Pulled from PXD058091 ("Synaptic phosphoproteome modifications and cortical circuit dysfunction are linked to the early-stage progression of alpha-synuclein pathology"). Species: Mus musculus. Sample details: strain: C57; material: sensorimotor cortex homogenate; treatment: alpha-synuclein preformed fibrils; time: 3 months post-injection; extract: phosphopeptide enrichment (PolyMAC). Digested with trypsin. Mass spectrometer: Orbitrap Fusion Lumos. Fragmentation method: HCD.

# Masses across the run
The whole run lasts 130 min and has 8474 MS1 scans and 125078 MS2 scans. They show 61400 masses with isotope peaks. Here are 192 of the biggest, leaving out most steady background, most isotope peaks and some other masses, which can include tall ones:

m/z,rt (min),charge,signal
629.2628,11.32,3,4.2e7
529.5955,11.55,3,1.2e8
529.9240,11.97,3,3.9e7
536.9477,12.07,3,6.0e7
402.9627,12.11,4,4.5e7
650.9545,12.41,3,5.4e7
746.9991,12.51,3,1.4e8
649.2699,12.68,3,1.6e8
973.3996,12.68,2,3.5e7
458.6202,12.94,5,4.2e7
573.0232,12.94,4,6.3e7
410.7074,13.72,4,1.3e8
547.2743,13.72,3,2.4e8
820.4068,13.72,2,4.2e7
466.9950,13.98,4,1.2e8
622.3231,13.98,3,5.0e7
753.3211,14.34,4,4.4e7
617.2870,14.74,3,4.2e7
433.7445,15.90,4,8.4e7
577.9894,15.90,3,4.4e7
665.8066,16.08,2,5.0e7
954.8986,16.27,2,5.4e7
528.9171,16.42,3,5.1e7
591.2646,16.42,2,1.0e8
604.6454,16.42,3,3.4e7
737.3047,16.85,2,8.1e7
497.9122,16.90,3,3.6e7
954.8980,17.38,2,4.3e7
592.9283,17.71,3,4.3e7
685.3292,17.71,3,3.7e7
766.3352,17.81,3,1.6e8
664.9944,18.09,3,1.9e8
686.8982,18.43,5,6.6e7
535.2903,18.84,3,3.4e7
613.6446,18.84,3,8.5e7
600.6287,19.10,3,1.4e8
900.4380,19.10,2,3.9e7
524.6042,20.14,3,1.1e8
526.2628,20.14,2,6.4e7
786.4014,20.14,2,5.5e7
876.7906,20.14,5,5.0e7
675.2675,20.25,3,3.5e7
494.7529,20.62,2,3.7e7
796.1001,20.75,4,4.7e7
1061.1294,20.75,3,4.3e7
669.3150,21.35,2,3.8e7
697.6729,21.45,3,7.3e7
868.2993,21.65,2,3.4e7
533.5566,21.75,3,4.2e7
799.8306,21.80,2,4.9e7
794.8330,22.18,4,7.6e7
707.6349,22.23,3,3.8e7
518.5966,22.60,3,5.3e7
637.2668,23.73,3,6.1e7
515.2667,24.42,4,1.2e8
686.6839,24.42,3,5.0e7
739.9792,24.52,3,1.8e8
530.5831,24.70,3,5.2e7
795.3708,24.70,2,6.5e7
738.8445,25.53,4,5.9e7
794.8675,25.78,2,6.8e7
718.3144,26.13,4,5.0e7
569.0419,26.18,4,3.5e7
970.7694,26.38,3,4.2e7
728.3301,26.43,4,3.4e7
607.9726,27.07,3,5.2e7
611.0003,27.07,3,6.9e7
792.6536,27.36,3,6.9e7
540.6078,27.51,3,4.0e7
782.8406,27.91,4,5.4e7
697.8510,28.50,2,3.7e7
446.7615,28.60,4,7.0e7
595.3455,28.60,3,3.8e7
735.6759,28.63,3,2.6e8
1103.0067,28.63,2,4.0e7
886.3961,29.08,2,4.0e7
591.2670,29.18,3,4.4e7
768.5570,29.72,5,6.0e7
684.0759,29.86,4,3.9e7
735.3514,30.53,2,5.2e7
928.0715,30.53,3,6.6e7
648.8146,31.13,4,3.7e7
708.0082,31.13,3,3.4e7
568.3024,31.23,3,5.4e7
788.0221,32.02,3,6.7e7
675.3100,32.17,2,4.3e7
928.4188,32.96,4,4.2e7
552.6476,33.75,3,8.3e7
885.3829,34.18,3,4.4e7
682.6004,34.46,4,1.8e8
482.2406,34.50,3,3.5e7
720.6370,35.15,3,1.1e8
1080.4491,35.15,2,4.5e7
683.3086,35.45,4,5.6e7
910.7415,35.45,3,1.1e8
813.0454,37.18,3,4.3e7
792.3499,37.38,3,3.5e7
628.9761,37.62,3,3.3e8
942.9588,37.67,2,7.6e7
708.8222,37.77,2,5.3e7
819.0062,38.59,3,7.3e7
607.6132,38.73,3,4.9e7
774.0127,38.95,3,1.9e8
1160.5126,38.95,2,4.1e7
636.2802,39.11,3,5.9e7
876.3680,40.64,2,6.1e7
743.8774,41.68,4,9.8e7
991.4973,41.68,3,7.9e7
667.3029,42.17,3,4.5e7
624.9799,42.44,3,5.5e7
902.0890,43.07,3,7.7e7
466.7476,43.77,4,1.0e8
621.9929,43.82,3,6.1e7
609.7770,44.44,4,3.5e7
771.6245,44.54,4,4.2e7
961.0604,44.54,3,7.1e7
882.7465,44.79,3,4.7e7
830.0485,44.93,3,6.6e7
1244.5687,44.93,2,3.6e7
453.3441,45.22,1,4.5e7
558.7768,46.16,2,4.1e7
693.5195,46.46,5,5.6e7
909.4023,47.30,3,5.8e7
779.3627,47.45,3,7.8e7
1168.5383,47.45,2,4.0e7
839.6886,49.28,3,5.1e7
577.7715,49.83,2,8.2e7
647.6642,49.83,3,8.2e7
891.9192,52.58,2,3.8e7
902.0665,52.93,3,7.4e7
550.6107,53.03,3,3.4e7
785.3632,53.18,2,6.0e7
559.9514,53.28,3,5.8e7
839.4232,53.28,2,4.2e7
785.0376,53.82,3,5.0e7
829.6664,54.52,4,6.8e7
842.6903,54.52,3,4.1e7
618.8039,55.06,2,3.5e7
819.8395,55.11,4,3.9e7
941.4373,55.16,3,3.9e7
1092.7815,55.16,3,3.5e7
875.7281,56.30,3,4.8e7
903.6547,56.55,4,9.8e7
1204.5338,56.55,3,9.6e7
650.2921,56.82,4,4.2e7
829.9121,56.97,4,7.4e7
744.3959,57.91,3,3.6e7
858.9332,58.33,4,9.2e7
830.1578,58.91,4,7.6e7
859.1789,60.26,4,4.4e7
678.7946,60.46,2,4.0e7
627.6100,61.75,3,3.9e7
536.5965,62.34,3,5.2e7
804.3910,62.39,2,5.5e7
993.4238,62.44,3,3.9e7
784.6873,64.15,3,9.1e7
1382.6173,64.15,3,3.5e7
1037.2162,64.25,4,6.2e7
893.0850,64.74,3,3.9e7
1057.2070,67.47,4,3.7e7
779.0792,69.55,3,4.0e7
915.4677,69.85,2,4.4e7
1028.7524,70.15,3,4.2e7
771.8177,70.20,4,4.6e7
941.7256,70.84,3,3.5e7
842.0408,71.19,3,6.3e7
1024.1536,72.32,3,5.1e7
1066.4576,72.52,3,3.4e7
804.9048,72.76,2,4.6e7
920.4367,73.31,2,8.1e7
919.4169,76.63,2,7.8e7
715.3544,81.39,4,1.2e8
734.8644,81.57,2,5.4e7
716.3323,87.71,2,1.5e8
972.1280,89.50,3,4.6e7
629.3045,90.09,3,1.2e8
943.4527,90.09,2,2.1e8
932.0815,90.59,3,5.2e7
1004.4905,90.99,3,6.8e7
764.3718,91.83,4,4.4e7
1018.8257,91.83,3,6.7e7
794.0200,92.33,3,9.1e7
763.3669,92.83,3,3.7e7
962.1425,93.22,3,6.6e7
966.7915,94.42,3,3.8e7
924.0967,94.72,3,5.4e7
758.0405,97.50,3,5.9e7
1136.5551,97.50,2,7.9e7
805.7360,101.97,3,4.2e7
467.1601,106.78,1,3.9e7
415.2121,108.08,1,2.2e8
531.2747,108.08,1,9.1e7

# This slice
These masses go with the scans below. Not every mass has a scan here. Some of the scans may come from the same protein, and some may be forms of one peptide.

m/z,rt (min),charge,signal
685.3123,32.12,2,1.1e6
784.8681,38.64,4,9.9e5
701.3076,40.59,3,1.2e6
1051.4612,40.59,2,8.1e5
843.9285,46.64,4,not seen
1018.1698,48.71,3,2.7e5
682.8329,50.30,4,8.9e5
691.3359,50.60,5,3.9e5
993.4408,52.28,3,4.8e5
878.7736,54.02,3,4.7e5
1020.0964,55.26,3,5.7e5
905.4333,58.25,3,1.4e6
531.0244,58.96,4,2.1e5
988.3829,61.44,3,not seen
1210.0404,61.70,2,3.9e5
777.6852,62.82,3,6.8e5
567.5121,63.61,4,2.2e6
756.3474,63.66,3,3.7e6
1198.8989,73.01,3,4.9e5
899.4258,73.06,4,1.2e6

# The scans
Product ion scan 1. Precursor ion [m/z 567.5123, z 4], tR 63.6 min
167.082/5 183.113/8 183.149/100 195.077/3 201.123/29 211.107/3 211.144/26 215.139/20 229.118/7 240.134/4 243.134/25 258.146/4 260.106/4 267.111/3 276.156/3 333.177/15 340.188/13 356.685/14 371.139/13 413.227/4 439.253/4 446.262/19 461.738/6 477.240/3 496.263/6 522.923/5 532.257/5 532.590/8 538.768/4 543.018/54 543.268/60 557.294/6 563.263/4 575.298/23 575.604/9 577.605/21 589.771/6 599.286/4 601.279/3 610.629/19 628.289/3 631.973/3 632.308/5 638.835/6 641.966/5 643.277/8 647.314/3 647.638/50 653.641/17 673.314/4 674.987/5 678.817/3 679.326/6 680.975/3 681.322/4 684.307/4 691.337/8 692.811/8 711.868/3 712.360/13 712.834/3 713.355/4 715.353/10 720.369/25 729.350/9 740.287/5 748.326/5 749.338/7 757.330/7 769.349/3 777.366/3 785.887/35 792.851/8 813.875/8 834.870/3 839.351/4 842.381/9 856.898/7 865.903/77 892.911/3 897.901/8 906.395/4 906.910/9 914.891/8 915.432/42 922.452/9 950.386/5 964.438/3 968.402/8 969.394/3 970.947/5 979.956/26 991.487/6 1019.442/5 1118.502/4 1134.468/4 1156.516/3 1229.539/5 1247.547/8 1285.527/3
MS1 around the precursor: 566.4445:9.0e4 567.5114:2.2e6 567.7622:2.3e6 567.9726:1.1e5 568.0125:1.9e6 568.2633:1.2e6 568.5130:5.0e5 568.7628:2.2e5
Interpretation: PIEVC(+57.02)MYREPS(+79.97)LHEIGEK (prob. 0.99)
Protein: Fibroblast growth factor 12 (Fgf12, P61329)
Ions assigned: a2 at 183.149 | internal EV-CO at 201.123 | internal EV-H2O at 211.107 | b2 at 211.144 | internal IE-CO at 215.139 | internal EV at 229.118 | internal IE at 243.134 | y2-H2O at 258.146 | internal VC(+57.02) at 260.106 | internal HE at 267.111 | y2 at 276.156 | y3 at 333.177 | b3 at 340.188 | y6++ at 356.685 | y7++ at 413.227 | b4 at 439.253 | y4 at 446.262 | y9-H3PO4++ at 496.263 | precursor-H3PO4++++ at 543.018 | precursor-H3PO4++++ isotope at 543.268 | y5-H2O at 557.294 | precursor-NH3++++ at 563.263 | y5 at 575.298 | b9++ at 589.771 | b5 at 599.286 | y11-H3PO4++ at 638.835 | y15+++ at 643.277 | y11-H2O++ at 678.817 | y6 at 712.360 | y12-H3PO4++ at 720.369 | b12-H3PO4++ at 729.350 | internal PS(+79.97)LHEI at 757.330 | y12++ at 769.349 | y13-H3PO4++ at 785.887 | y13++ at 834.870 | y14-H3PO4++ at 865.903 | y14++ at 914.891 | y15-H3PO4++ at 915.432 | y15++ at 964.438 | y16-H3PO4++ at 979.956

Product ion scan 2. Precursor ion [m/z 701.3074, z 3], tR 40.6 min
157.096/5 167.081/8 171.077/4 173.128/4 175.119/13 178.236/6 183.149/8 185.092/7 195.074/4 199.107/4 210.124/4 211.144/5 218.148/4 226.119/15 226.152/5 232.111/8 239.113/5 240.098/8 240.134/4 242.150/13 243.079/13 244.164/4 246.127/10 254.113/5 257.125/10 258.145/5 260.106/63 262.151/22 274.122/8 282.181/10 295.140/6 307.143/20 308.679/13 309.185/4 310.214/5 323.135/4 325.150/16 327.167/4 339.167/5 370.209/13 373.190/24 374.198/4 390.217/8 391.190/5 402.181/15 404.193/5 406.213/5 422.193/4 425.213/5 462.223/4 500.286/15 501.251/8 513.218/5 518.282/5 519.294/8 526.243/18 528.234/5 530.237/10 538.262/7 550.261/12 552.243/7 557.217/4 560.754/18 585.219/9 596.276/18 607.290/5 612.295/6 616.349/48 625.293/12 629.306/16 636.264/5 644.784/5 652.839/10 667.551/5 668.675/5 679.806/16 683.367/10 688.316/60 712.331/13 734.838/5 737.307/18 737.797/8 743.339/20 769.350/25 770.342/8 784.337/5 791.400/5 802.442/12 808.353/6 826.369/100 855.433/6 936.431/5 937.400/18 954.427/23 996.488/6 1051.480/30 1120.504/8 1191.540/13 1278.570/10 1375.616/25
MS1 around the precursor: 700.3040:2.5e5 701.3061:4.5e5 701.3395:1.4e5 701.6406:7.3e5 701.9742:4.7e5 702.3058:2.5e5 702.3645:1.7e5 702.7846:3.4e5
Interpretation: VC(+57.02)LQQPSAS(+79.97)PQGGSSFESR (prob. 0.99)
Protein: Ribosomal protein S6 kinase delta-1 (Rps6kc1, Q8BLK9)
Ions assigned: internal PS-CO at 157.096 | internal PS-H2O at 167.081 | y1 at 175.119 | internal PS at 185.092 | internal QP at 226.119 | a2 at 232.111 | internal LQ at 242.150 | internal C(+57.02)L-CO at 246.127 | internal QQ at 257.125 | b2 at 260.106 | y2 at 262.151 | internal C(+57.02)L at 274.122 | internal LQQ at 370.209 | b3 at 373.190 | y3 at 391.190 | internal C(+57.02)LQ at 402.181 | b4 at 501.251 | y10++ at 526.243 | internal C(+57.02)LQQ at 530.237 | y4 at 538.262 | y11-H3PO4++ at 560.754 | y12-H3PO4++ at 596.276 | y5 at 625.293 | b5 at 629.306 | y14-H3PO4++ at 688.316 | y6 at 712.331 | y14++ at 737.307 | y7 at 769.350 | y8-H2O at 808.353 | y8 at 826.369 | y9-NH3 at 937.400 | y9 at 954.427 | y10 at 1051.480 | y11-H3PO4 at 1120.504 | y12-H3PO4 at 1191.540 | y13-H3PO4 at 1278.570 | y14-H3PO4 at 1375.616

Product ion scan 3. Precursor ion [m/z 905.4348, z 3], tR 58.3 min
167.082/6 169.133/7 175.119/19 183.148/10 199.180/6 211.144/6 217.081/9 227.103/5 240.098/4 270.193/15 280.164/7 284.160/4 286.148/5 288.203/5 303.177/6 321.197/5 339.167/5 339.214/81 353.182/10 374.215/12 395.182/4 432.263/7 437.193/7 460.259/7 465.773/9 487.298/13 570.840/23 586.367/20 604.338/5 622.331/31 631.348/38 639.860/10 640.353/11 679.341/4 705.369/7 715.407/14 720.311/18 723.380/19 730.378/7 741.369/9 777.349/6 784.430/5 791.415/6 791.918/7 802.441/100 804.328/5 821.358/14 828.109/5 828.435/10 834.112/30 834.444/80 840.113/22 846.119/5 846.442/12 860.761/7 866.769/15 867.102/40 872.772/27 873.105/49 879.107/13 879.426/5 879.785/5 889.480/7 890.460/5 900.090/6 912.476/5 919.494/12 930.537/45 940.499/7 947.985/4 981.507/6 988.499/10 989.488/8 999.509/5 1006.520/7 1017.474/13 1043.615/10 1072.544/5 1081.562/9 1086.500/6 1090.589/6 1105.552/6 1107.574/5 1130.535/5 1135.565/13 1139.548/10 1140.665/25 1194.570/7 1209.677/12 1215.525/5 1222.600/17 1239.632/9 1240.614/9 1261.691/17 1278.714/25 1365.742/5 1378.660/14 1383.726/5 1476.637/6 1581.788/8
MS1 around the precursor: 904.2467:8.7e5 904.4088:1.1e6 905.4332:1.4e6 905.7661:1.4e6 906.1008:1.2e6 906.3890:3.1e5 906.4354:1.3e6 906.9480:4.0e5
Interpretation: RIS(+79.97)PADTPVSESSS(+79.97)PLKSEVLAQR (prob. 0.85) / RIS(+79.97)PADTPVSESS(+79.97)SPLKSEVLAQR (prob. 0.10)
Protein: T-box brain protein 1 (Tbr1, Q64336)
Ions assigned, taking the likeliest candidate: y1 at 175.119 | internal PL-CO at 183.148 | internal PL at 211.144 | internal DT at 217.081 | b2 at 270.193 | internal PVS at 284.160 | y2-NH3 at 286.148 | y2 at 303.177 | b3-H3PO4 at 339.214 | y3 at 374.215 | b3 at 437.193 | b9-H3PO4++ at 460.259 | y8++ at 465.773 | y4 at 487.298 | y10++ at 570.840 | y5 at 586.367 | b6-H3PO4 at 622.331 | y6 at 715.407 | b6 at 720.311 | b7-H3PO4 at 723.380 | y13++ at 741.369 | y7-H2O at 784.430 | y7 at 802.441 | b7-NH3 at 804.328 | b7 at 821.358 | precursor-H3PO4+++ at 872.772 | precursor-H3PO4+++ isotope at 873.105 | b9-H3PO4 at 919.494 | y8 at 930.537 | y18-NH3++ at 989.488 | b10-H3PO4 at 1006.520 | b9 at 1017.474 | y9 at 1043.615 | b10-H2O at 1086.500 | y21-H2O++ at 1130.535 | b11-H3PO4 at 1135.565 | y21++ at 1139.548 | y10 at 1140.665 | y11-H3PO4 at 1209.677 | b11-H2O at 1215.525 | b12-H3PO4 at 1222.600 | b14-H3PO4 at 1476.637

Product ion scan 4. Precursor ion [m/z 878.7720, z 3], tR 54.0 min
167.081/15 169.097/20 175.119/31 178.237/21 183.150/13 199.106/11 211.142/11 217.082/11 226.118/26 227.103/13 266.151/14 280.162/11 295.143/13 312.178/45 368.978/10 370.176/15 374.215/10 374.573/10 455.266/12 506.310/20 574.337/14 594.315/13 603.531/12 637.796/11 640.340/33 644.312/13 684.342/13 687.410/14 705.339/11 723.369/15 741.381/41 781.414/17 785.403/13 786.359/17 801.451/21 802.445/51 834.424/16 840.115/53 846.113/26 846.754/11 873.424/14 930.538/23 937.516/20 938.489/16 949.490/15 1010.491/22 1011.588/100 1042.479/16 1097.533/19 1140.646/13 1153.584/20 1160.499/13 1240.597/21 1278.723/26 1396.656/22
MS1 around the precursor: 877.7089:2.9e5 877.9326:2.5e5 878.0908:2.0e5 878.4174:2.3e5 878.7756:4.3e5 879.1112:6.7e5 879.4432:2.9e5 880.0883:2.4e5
Against scan 3, the neutral mass is about 79.99 Da lighter. The peaks in common include that scan's y1, y3, y7 and y8. Moved by the same mass: scan 3's b7 to 741.381.
Interpretation: RISPADTPVSESSS(+79.97)PLKSEVLAQR (prob. 0.55) / RISPADTPVSESS(+79.97)SPLKSEVLAQR (prob. 0.20) / RISPADTPVSES(+79.97)SSPLKSEVLAQR (prob. 0.10)
Protein: T-box brain protein 1 (Tbr1, Q64336)
Ions assigned, taking the likeliest candidate: y1 at 175.119 | y3 at 374.215 | b6 at 640.340 | b7-H2O at 723.369 | b7 at 741.381 | y7-NH3 at 785.403 | y7 at 802.445 | precursor-H3PO4+++ at 846.113 | y8 at 930.538 | b9 at 937.516 | b11 at 1153.584 | b14-H3PO4 at 1396.656

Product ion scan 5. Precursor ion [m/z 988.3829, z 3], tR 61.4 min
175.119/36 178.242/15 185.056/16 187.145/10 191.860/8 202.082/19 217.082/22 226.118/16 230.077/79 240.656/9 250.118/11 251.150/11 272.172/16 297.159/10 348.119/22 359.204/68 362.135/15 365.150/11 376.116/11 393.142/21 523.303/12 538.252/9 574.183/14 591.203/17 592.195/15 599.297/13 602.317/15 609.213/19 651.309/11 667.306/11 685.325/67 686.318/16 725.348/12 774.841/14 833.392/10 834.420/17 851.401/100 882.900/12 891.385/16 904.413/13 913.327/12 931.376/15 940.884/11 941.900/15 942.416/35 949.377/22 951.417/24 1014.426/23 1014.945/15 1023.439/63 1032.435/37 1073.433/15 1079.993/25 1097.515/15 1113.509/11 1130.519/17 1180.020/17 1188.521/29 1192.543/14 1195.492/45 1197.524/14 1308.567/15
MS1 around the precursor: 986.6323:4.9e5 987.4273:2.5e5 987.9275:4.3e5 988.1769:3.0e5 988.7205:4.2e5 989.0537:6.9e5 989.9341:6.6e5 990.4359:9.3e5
Interpretation: DNYDTIYTGC(+57.02)DMDRLT(+79.97)PS(+79.97)PNDSPR (prob. 0.80) / DNYDTIY(+79.97)TGC(+57.02)DMDRLTPS(+79.97)PNDSPR (prob. 0.05)
Protein: T-box brain protein 1 (Tbr1, Q64336)
Ions assigned, taking the likeliest candidate: y1 at 175.119 | a2 at 202.082 | internal DT at 217.082 | b2 at 230.077 | y2 at 272.172 | y3 at 359.204 | a3 at 365.150 | b3-NH3 at 376.116 | b3 at 393.142 | b5-H2O at 591.203 | b5-NH3 at 592.195 | b5 at 609.213 | y11-H3PO4++ at 651.309 | y6 at 685.325 | y8-H3PO4 at 851.401 | y8-H2O at 931.376 | y8 at 949.377

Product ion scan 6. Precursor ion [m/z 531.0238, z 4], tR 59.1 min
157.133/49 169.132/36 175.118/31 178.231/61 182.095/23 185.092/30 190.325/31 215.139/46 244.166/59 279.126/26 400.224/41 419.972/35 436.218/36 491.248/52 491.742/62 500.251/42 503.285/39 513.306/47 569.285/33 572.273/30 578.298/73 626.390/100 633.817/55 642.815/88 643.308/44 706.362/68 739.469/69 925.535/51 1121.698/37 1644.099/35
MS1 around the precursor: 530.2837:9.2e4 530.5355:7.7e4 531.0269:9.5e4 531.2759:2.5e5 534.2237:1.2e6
Interpretation: KGVDLLLEGVQGESS(+79.97)PTRR (prob. 0.65) / KGVDLLLEGVQGES(+79.97)SPTRR (prob. 0.25) / KGVDLLLEGVQGESSPT(+79.97)RR (prob. 0.05)
Protein: Ribosomal protein S6 kinase delta-1 (Rps6kc1, Q8BLK9)
Ions assigned, taking the likeliest candidate: y1 at 175.118 | b4 at 400.224 | y8-H3PO4++ at 436.218 | y9-H3PO4++ at 500.251 | b5 at 513.306 | y11-H3PO4++ at 578.298 | b6 at 626.390 | y12-H3PO4++ at 642.815 | b7 at 739.469 | b9 at 925.535

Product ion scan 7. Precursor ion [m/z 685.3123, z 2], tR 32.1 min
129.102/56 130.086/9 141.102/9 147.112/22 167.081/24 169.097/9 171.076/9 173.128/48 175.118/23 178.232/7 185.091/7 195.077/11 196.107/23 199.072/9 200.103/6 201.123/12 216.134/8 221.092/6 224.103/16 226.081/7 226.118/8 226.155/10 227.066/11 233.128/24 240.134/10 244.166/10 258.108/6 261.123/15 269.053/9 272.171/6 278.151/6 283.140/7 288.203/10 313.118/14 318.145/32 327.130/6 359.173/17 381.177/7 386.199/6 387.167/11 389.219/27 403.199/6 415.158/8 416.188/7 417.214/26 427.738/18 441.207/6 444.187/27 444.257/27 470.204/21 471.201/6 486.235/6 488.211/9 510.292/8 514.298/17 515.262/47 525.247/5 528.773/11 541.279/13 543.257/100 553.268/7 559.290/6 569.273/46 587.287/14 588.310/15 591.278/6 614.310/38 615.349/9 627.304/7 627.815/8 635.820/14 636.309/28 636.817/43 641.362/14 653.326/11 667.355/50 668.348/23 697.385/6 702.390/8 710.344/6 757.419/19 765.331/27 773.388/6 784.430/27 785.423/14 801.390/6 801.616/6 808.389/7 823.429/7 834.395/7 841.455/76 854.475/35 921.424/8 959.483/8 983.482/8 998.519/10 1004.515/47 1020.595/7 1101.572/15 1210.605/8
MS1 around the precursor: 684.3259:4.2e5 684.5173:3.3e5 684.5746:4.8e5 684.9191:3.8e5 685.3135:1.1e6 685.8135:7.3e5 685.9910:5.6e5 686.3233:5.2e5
Interpretation: TS(+79.97)PYGVPGSPATR (prob. 0.70) / T(+79.97)SPYGVPGSPATR (prob. 0.30)
Protein: Potassium/sodium hyperpolarization-activated cyclic nucleotide-gated channel 2 (Hcn2, O88703)
Ions assigned, taking the likeliest candidate: b2-H3PO4 at 171.076 | y1 at 175.118 | b2 at 269.053 | internal PYG at 318.145 | internal PYGV at 417.214 | y4 at 444.257 | b5-H3PO4 at 488.211 | b6-H3PO4 at 587.287 | y6 at 588.310 | y7-H2O at 667.355 | y8 at 784.430 | y9 at 841.455 | y10 at 1004.515 | y11 at 1101.572

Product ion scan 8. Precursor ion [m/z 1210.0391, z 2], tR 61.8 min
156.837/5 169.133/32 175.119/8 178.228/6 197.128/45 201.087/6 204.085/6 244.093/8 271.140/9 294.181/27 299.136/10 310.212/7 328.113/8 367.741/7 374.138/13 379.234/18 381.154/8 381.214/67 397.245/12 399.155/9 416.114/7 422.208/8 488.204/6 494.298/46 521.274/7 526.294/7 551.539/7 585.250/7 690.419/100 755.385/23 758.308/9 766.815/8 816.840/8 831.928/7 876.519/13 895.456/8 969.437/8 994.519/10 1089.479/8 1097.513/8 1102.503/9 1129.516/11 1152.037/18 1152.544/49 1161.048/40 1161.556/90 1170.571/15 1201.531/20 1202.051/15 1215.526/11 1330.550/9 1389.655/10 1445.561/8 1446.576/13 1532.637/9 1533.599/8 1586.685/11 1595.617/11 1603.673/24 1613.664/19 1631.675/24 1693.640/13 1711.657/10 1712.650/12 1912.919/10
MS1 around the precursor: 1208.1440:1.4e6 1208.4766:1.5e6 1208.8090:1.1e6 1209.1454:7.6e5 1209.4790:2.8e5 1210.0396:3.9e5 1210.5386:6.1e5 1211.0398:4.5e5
Interpretation: ESEAQDSVSRGS(+79.97)DDSVPVISFK (prob. 0.75) / ESEAQDS(+79.97)VSRGSDDSVPVISFK (prob. 0.05) / ESEAQDSVS(+79.97)RGSDDSVPVISFK (prob. 0.05)
Protein: Ribosomal protein S6 kinase delta-1 (Rps6kc1, Q8BLK9)
Ions assigned, taking the likeliest candidate: y2 at 294.181 | internal PVI at 310.212 | b3-H2O at 328.113 | y3 at 381.214 | internal PVIS at 397.245 | b4-H2O at 399.155 | y4 at 494.298 | y6 at 690.419 | b15-H3PO4++ at 766.815 | y8 at 876.519 | b10 at 1089.479 | precursor-H3PO4++ at 1161.048 | precursor-H3PO4++ isotope at 1161.556 | precursor-NH3++ at 1201.531 | b12-H3PO4 at 1215.526 | b13-H3PO4 at 1330.550 | b16-H3PO4 at 1631.675 | b16-H2O at 1711.657 | b16-H2O isotope at 1712.650

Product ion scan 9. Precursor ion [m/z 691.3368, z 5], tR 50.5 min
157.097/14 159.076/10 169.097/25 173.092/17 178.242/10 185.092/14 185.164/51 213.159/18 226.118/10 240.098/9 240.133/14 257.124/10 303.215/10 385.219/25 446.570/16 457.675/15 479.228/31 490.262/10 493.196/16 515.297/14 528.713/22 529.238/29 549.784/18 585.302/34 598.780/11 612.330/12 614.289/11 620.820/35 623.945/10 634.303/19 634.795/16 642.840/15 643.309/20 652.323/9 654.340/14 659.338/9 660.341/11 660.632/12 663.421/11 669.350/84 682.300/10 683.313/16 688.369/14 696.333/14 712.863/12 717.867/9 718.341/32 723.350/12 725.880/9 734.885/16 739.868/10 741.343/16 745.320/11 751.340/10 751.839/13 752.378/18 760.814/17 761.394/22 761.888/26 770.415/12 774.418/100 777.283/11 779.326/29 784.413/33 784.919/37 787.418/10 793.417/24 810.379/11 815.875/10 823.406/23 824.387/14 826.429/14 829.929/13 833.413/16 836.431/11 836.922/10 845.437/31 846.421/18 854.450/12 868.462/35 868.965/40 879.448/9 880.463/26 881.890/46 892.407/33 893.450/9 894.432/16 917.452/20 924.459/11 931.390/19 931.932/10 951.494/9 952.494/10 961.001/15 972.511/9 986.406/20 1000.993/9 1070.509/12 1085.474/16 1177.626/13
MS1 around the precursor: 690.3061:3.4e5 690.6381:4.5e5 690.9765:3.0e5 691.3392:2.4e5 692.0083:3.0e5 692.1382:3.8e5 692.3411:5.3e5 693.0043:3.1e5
Interpretation: ASRPLSASQPS(+79.97)LPHGVPAPSPAASARPASSST(+79.97)PR (prob. 0.10) / ASRPLSASQPS(+79.97)LPHGVPAPSPAASARPASS(+79.97)STPR (prob. 0.10) / ASRPLSASQPS(+79.97)LPHGVPAPSPAASARPASSS(+79.97)TPR (prob. 0.10) / ASRPLSASQPS(+79.97)LPHGVPAPSPAASARPAS(+79.97)SSTPR (prob. 0.10)
Protein: Potassium/sodium hyperpolarization-activated cyclic nucleotide-gated channel 2 (Hcn2, O88703), if the peptide is right
Ions assigned, taking the likeliest candidate: b2 at 159.076 | internal PAA at 240.133 | y14+++ at 479.228 | y11-H3PO4++ at 549.784 | y12-H3PO4++ at 585.302 | y11++ at 598.780 | y13-H3PO4++ at 620.820 | y12++ at 634.303 | y14-H3PO4++ at 669.350 | y15-H3PO4++ at 712.863 | y14++ at 718.341 | b15-H3PO4++ at 734.885 | y16-H3PO4++ at 761.394 | b8 at 770.415 | b16-H3PO4++ at 784.413 | b16-H3PO4++ isotope at 784.919 | y16++ at 810.379 | b16++ at 833.413 | y18-H3PO4++ at 845.437 | b18-H3PO4++ at 868.462 | b18-H3PO4++ isotope at 868.965 | b9-H2O at 880.463 | y18++ at 894.432 | b18++ at 917.452 | b20-NH3++ at 1000.993 | b12-H3PO4 at 1177.626

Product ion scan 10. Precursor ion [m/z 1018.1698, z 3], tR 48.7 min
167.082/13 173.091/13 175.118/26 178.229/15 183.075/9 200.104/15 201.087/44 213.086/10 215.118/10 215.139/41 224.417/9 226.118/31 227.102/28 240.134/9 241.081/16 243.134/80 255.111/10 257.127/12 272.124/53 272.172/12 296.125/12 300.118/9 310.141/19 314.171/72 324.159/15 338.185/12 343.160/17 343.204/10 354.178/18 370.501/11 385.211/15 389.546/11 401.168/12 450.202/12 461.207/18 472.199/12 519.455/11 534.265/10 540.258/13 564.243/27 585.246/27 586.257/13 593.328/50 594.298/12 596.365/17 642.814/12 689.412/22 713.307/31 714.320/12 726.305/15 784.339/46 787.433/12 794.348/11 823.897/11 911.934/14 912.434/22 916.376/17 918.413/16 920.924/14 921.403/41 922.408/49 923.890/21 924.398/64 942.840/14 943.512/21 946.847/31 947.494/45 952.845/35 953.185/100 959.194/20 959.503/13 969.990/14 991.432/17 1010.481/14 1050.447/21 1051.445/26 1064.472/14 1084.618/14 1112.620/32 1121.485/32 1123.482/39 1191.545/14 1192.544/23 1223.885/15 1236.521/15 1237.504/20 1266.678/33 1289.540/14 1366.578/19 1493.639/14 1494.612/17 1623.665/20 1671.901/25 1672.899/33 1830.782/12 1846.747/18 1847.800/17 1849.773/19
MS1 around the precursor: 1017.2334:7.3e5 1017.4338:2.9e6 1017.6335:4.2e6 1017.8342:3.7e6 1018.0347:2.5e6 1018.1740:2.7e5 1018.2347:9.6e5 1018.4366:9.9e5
Interpretation: RAPPGPLPPAASPGPPAAS(+79.97)PPAAPSS(+79.97)PRAPR (prob. 0.70) / RAPPGPLPPAASPGPPAAS(+79.97)PPAAPS(+79.97)SPRAPR (prob. 0.15)
Protein: Potassium/sodium hyperpolarization-activated cyclic nucleotide-gated channel 2 (Hcn2, O88703)
Ions assigned, taking the likeliest candidate: y1 at 175.118 | y2 at 272.172 | y3 at 343.204 | y12-H3PO4++ at 593.328 | y5 at 596.365 | b7 at 689.412 | y18++ at 922.408 | a12 at 1084.618 | b12 at 1112.620 | b14 at 1266.678 | b19-H3PO4 at 1671.901 | b19-H3PO4 isotope at 1672.899

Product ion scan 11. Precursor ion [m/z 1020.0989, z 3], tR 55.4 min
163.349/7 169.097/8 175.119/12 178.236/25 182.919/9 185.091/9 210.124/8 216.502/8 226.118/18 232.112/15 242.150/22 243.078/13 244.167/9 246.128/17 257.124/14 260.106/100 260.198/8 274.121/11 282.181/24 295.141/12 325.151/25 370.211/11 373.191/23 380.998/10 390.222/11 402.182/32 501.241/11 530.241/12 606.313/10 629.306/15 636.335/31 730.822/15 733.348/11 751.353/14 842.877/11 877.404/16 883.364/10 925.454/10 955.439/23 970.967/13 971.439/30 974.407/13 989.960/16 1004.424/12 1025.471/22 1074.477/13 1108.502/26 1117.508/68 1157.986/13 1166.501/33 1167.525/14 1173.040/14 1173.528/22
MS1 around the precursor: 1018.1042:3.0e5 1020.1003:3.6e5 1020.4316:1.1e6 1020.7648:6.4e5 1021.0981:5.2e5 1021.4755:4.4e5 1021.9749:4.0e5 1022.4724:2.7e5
Interpretation: VC(+57.02)LQQPSAS(+79.97)PQGGSSFESRGS(+79.97)DTGSMLK (prob. 0.30) / VC(+57.02)LQQPSAS(+79.97)PQGGSSFES(+79.97)RGSDTGSMLK (prob. 0.15) / VC(+57.02)LQQPSAS(+79.97)PQGGSS(+79.97)FESRGSDTGSMLK (prob. 0.10) / VC(+57.02)LQQPSAS(+79.97)PQGGS(+79.97)SFESRGSDTGSMLK (prob. 0.10)
Protein: Ribosomal protein S6 kinase delta-1 (Rps6kc1, Q8BLK9), if the peptide is right
Ions assigned, taking the likeliest candidate: a2 at 232.112 | b2 at 260.106 | y2 at 260.198 | b3 at 373.191 | internal C(+57.02)LQ at 402.182 | b4 at 501.241 | internal C(+57.02)LQQ at 530.241 | b5 at 629.306 | y6 at 636.335 | y7-H2O at 733.348 | y7 at 751.353 | y17-H3PO4++ at 842.877 | y9-H3PO4 at 877.404 | y17-NH3++ at 883.364 | y19-H3PO4++ at 955.439 | y19++ at 1004.424 | y21-H3PO4++ at 1074.477 | y23-H3PO4++ at 1166.501

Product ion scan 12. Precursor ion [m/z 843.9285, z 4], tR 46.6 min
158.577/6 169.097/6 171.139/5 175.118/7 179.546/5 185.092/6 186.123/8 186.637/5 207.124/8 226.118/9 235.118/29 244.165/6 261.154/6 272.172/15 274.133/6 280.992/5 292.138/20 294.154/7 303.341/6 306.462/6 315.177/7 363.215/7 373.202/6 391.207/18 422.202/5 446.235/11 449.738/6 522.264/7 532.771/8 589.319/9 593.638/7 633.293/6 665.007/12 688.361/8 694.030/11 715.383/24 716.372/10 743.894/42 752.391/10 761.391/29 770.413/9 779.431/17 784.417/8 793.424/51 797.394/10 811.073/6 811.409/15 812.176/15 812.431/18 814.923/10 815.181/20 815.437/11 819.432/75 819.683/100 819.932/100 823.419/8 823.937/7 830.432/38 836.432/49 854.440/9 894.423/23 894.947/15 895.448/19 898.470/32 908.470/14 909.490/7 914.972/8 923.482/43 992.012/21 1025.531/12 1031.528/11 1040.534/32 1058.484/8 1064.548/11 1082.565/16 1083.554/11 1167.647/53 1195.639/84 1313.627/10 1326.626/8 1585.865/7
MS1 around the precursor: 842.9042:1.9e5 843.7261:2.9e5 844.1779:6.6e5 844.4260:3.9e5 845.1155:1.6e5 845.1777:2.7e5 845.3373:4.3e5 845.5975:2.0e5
Interpretation: ASRPLSASQPSLPHGVPAPS(+79.97)PAASARPASSSTPR (prob. 0.30) / ASRPLSASQPSLPHGVPAPSPAASARPASSST(+79.97)PR (prob. 0.20) / ASRPLSASQPSLPHGVPAPSPAASARPASSS(+79.97)TPR (prob. 0.10) / ASRPLSASQPSLPHGVPAPSPAASARPASS(+79.97)STPR (prob. 0.10)
Protein: Potassium/sodium hyperpolarization-activated cyclic nucleotide-gated channel 2 (Hcn2, O88703), if the peptide is right
Ions assigned, taking the likeliest candidate: y1 at 175.118 | y2 at 272.172 | internal PHG at 292.138 | internal HGV at 294.154 | b3 at 315.177 | internal PHGV at 391.207 | b9++ at 449.738 | b11-H2O++ at 532.771 | b12-H2O++ at 589.319 | b14++ at 715.383 | b15++ at 743.894 | y16-H3PO4++ at 761.391 | b8 at 770.413 | b16-H2O++ at 784.417 | b16++ at 793.424 | precursor-H3PO4++++ at 819.432 | precursor-H3PO4++++ isotope at 819.683 | precursor-H3PO4++++ 2nd isotope at 819.932 | y18++ at 894.423 | b9 at 898.470 | y20-H3PO4++ at 923.482 | y21-H3PO4++ at 992.012 | y22-H3PO4++ at 1040.534 | b11-H2O at 1064.548 | b11 at 1082.565 | a12 at 1167.647 | b12 at 1195.639

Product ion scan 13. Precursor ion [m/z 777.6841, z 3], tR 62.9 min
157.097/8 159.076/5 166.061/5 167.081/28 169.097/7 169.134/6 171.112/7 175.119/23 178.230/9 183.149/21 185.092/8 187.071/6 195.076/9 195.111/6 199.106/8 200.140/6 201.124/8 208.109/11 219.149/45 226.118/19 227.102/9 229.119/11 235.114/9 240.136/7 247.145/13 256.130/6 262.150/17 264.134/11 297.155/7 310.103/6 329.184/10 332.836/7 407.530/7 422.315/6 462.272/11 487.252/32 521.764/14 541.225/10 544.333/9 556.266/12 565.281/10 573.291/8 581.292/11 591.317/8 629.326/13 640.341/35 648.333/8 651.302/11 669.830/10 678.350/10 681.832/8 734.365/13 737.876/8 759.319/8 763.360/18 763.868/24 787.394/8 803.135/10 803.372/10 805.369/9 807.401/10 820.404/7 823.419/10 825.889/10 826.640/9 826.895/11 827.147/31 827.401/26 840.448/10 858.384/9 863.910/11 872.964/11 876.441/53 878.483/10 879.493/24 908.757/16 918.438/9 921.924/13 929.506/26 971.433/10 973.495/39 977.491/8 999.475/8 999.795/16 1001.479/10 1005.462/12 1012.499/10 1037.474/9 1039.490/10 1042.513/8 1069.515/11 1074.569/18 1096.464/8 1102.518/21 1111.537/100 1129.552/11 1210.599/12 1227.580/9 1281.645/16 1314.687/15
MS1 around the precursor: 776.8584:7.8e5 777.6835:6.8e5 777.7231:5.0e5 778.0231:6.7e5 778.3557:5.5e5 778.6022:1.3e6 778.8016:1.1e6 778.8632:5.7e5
Interpretation: VFSGGEDLEAVSS(+79.97)PPTSESLSR (prob. 0.95)
Protein: Ribosomal protein S6 kinase delta-1 (Rps6kc1, Q8BLK9)
Ions assigned: y1 at 175.119 | a2 at 219.149 | b2 at 247.145 | y2 at 262.150 | y4 at 462.272 | y9++ at 487.252 | y10-H3PO4++ at 521.764 | y11-H3PO4++ at 565.281 | y5-H2O at 573.291 | y5 at 591.317 | y6 at 678.350 | b8 at 805.369 | y8 at 876.441 | y18-H3PO4++ at 921.924 | y9 at 973.495 | b10 at 1005.462 | y10-H3PO4 at 1042.513 | y11-H3PO4 at 1129.552

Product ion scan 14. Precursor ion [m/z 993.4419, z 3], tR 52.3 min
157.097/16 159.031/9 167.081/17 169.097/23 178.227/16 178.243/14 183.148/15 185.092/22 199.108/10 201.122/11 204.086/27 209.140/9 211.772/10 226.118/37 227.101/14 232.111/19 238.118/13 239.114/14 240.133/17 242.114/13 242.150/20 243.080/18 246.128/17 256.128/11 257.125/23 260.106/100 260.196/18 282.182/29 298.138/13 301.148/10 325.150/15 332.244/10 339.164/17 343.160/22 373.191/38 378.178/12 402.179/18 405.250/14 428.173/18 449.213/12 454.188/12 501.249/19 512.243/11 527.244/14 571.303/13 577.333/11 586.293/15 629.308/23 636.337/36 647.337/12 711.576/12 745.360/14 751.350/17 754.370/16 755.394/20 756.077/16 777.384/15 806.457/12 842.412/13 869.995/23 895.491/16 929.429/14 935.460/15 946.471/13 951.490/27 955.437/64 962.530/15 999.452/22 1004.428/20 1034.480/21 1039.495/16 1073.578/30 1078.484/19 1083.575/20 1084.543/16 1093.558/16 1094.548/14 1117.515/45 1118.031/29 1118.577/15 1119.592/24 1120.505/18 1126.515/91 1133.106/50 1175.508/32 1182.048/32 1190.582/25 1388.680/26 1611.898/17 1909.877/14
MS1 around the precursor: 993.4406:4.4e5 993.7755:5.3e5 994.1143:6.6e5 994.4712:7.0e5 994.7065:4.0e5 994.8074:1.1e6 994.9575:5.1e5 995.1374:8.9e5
Interpretation: VC(+57.02)LQQPSASPQGGS(+79.97)SFESRGSDTGSMLK (prob. 0.45) / VC(+57.02)LQQPSASPQGGSSFES(+79.97)RGSDTGSMLK (prob. 0.20) / VC(+57.02)LQQPSASPQGGSSFESRGS(+79.97)DTGSMLK (prob. 0.15) / VC(+57.02)LQQPSASPQGGSS(+79.97)FESRGSDTGSMLK (prob. 0.10)
Protein: Ribosomal protein S6 kinase delta-1 (Rps6kc1, Q8BLK9)
Ions assigned, taking the likeliest candidate: a2 at 232.111 | internal PSA-H2O at 238.118 | internal PSA at 256.128 | b2 at 260.106 | y2 at 260.196 | internal PSAS at 343.160 | b3 at 373.191 | internal C(+57.02)LQ at 402.179 | b4 at 501.249 | b5 at 629.308 | y6 at 636.337 | y14++ at 751.350 | y19-H3PO4++ at 955.437 | y19++ at 1004.428 | y23-H3PO4++ at 1126.515 | y23++ at 1175.508 | y19-H3PO4 at 1909.877

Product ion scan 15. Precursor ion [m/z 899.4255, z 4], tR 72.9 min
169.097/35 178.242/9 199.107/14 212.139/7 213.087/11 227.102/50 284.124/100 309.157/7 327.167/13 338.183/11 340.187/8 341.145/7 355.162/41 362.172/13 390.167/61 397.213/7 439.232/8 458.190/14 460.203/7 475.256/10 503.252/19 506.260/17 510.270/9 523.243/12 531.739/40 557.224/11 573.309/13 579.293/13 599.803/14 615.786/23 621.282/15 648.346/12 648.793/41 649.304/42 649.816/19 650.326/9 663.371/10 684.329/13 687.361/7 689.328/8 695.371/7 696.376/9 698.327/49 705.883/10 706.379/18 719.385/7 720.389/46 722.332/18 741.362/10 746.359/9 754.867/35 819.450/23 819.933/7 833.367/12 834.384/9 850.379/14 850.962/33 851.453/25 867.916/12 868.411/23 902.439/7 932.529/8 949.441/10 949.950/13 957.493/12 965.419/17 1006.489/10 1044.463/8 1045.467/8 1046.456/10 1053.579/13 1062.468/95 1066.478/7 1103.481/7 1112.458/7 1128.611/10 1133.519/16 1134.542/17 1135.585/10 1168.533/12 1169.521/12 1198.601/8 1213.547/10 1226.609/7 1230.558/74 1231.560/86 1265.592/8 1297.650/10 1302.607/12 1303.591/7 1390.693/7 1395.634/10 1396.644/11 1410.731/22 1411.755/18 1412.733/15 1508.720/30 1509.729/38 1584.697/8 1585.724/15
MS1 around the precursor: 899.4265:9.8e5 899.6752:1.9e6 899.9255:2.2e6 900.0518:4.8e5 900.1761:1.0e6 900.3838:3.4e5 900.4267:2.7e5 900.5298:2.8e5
Interpretation: SLHTAS(+79.97)PSHGIQVLPEYLPADAPAPDQTDSSGQK (prob. 0.95)
Protein: Membrane-associated guanylate kinase, WW and PDZ domain-containing protein 1 (Magi1, Q6RHR9)
Ions assigned: internal PAD at 284.124 | b3 at 338.183 | internal LPE at 340.187 | internal PDQ at 341.145 | internal PADA at 355.162 | internal PEY at 390.167 | b4 at 439.232 | internal LPEY at 503.252 | y5 at 506.260 | b5 at 510.270 | y10++ at 531.739 | internal PDQTD at 557.224 | b6-H3PO4 at 579.293 | b12-H3PO4++ at 599.803 | y12++ at 615.786 | y6 at 621.282 | b12++ at 648.793 | b13-H2O++ at 689.328 | b13++ at 698.327 | b14-H3PO4++ at 705.883 | y7 at 722.332 | b14-NH3++ at 746.359 | b14++ at 754.867 | y8-NH3 at 833.367 | y8 at 850.379 | b16++ at 867.916 | b16++ isotope at 868.411 | b17++ at 949.441 | b17++ isotope at 949.950 | y9 at 965.419 | y10-H2O at 1044.463 | y10-H2O isotope at 1045.467 | y10 at 1062.468 | y11 at 1133.519 | b11 at 1168.533 | b12-H3PO4 at 1198.601 | y12-NH3 at 1213.547 | y12 at 1230.558 | y12 isotope at 1231.560 | b13-H3PO4 at 1297.650 | b13 at 1395.634 | b13 isotope at 1396.644 | b14-H3PO4 at 1410.731 | b14 at 1508.720 | b14 isotope at 1509.729 | y16 at 1584.697

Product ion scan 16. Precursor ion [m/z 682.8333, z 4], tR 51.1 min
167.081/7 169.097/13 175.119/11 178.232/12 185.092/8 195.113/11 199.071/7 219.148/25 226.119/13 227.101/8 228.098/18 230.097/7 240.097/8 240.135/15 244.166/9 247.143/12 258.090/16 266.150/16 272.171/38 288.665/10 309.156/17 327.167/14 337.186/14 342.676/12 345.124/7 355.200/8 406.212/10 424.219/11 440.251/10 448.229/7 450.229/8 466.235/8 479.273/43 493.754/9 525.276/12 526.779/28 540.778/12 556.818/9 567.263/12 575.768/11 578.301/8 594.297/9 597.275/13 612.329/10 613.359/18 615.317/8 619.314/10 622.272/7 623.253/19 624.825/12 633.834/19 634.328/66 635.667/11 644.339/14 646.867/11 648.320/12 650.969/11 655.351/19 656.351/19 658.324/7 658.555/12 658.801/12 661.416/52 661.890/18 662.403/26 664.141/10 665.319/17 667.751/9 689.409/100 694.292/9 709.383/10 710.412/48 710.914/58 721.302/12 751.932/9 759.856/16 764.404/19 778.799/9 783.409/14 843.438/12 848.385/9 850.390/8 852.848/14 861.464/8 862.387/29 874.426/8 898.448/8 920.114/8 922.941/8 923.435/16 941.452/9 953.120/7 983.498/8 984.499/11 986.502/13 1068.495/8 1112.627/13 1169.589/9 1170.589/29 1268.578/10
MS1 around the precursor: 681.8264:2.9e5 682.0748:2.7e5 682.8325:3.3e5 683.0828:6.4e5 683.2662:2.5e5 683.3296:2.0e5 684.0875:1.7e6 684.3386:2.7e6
Interpretation: RAPPGPLPPAASPGPPAAS(+79.97)PPAAPSS(+79.97)PR (prob. 0.75) / RAPPGPLPPAASPGPPAAS(+79.97)PPAAPS(+79.97)SPR (prob. 0.10)
Protein: Potassium/sodium hyperpolarization-activated cyclic nucleotide-gated channel 2 (Hcn2, O88703)
Ions assigned, taking the likeliest candidate: y1 at 175.119 | internal PAA at 240.135 | internal APP at 266.150 | y2 at 272.171 | b6++ at 288.665 | internal PAAS at 327.167 | internal PPAA at 337.186 | internal PPAAS at 424.219 | b5 at 479.273 | y5-H3PO4 at 525.276 | b12++ at 556.818 | y5 at 623.253 | a7 at 661.416 | b7 at 689.409 | y6 at 694.292 | y16-H3PO4++ at 759.856 | y8-H3PO4 at 764.404 | y9-H3PO4 at 861.464 | y8 at 862.387 | y19-H3PO4++ at 874.426 | y20-H3PO4++ at 922.941 | y20-H3PO4++ isotope at 923.435 | y22-NH3++ at 1068.495 | b12 at 1112.627 | b27-H2O++ at 1268.578

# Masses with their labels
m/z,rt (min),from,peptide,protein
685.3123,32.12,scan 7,TS(+79.97)PYGVPGSPATR (site uncertain),Hcn2
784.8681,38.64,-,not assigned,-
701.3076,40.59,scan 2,VC(+57.02)LQQPSAS(+79.97)PQGGSSFESR,Rps6kc1
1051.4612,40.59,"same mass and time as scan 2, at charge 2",VC(+57.02)LQQPSAS(+79.97)PQGGSSFESR,Rps6kc1
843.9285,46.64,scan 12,ASRPLSASQPSLPHGVPAPS(+79.97)PAASARPASSSTPR (only a guess),"Hcn2, if the peptide is right"
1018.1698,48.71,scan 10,RAPPGPLPPAASPGPPAAS(+79.97)PPAAPSS(+79.97)PRAPR (site uncertain),Hcn2
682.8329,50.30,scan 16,RAPPGPLPPAASPGPPAAS(+79.97)PPAAPSS(+79.97)PR (site uncertain),Hcn2
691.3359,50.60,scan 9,ASRPLSASQPS(+79.97)LPHGVPAPSPAASARPASSST(+79.97)PR (only a guess),"Hcn2, if the peptide is right"
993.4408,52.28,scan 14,VC(+57.02)LQQPSASPQGGS(+79.97)SFESRGSDTGSMLK (site uncertain),Rps6kc1
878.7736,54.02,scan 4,RISPADTPVSESSS(+79.97)PLKSEVLAQR (site uncertain),Tbr1
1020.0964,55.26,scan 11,VC(+57.02)LQQPSAS(+79.97)PQGGSSFESRGS(+79.97)DTGSMLK (only a guess),"Rps6kc1, if the peptide is right"
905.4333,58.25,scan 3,RIS(+79.97)PADTPVSESSS(+79.97)PLKSEVLAQR (site uncertain),Tbr1
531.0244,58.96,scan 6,KGVDLLLEGVQGESS(+79.97)PTRR (site uncertain),Rps6kc1
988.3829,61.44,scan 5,DNYDTIYTGC(+57.02)DMDRLT(+79.97)PS(+79.97)PNDSPR (site uncertain),Tbr1
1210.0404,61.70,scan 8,ESEAQDSVSRGS(+79.97)DDSVPVISFK (site uncertain),Rps6kc1
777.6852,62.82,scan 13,VFSGGEDLEAVSS(+79.97)PPTSESLSR,Rps6kc1
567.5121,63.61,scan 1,PIEVC(+57.02)MYREPS(+79.97)LHEIGEK,Fgf12
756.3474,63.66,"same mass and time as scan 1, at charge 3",PIEVC(+57.02)MYREPS(+79.97)LHEIGEK,Fgf12
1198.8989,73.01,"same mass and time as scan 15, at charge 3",SLHTAS(+79.97)PSHGIQVLPEYLPADAPAPDQTDSSGQK,Magi1
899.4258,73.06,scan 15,SLHTAS(+79.97)PSHGIQVLPEYLPADAPAPDQTDSSGQK,Magi1

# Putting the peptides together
- Scans 2, 6, 8, 13 and 14: 5 peptides of Ribosomal protein S6 kinase delta-1 (Rps6kc1, Q8BLK9). These scans cover residues 267-285, 440-467, 565-586 and 647-668 of its 1056 residues. Scan 11 may belong here too.
- Scans 3, 4 and 5: 2 peptides of T-box brain protein 1 (Tbr1, Q64336). These scans cover residues 393-416 and 638-661 of its 681 residues.
- Scans 7, 10 and 16: 3 peptides of Potassium/sodium hyperpolarization-activated cyclic nucleotide-gated channel 2 (Hcn2, O88703). These scans cover residues 732-775 of its 863 residues. Scans 9 and 12 may belong here too.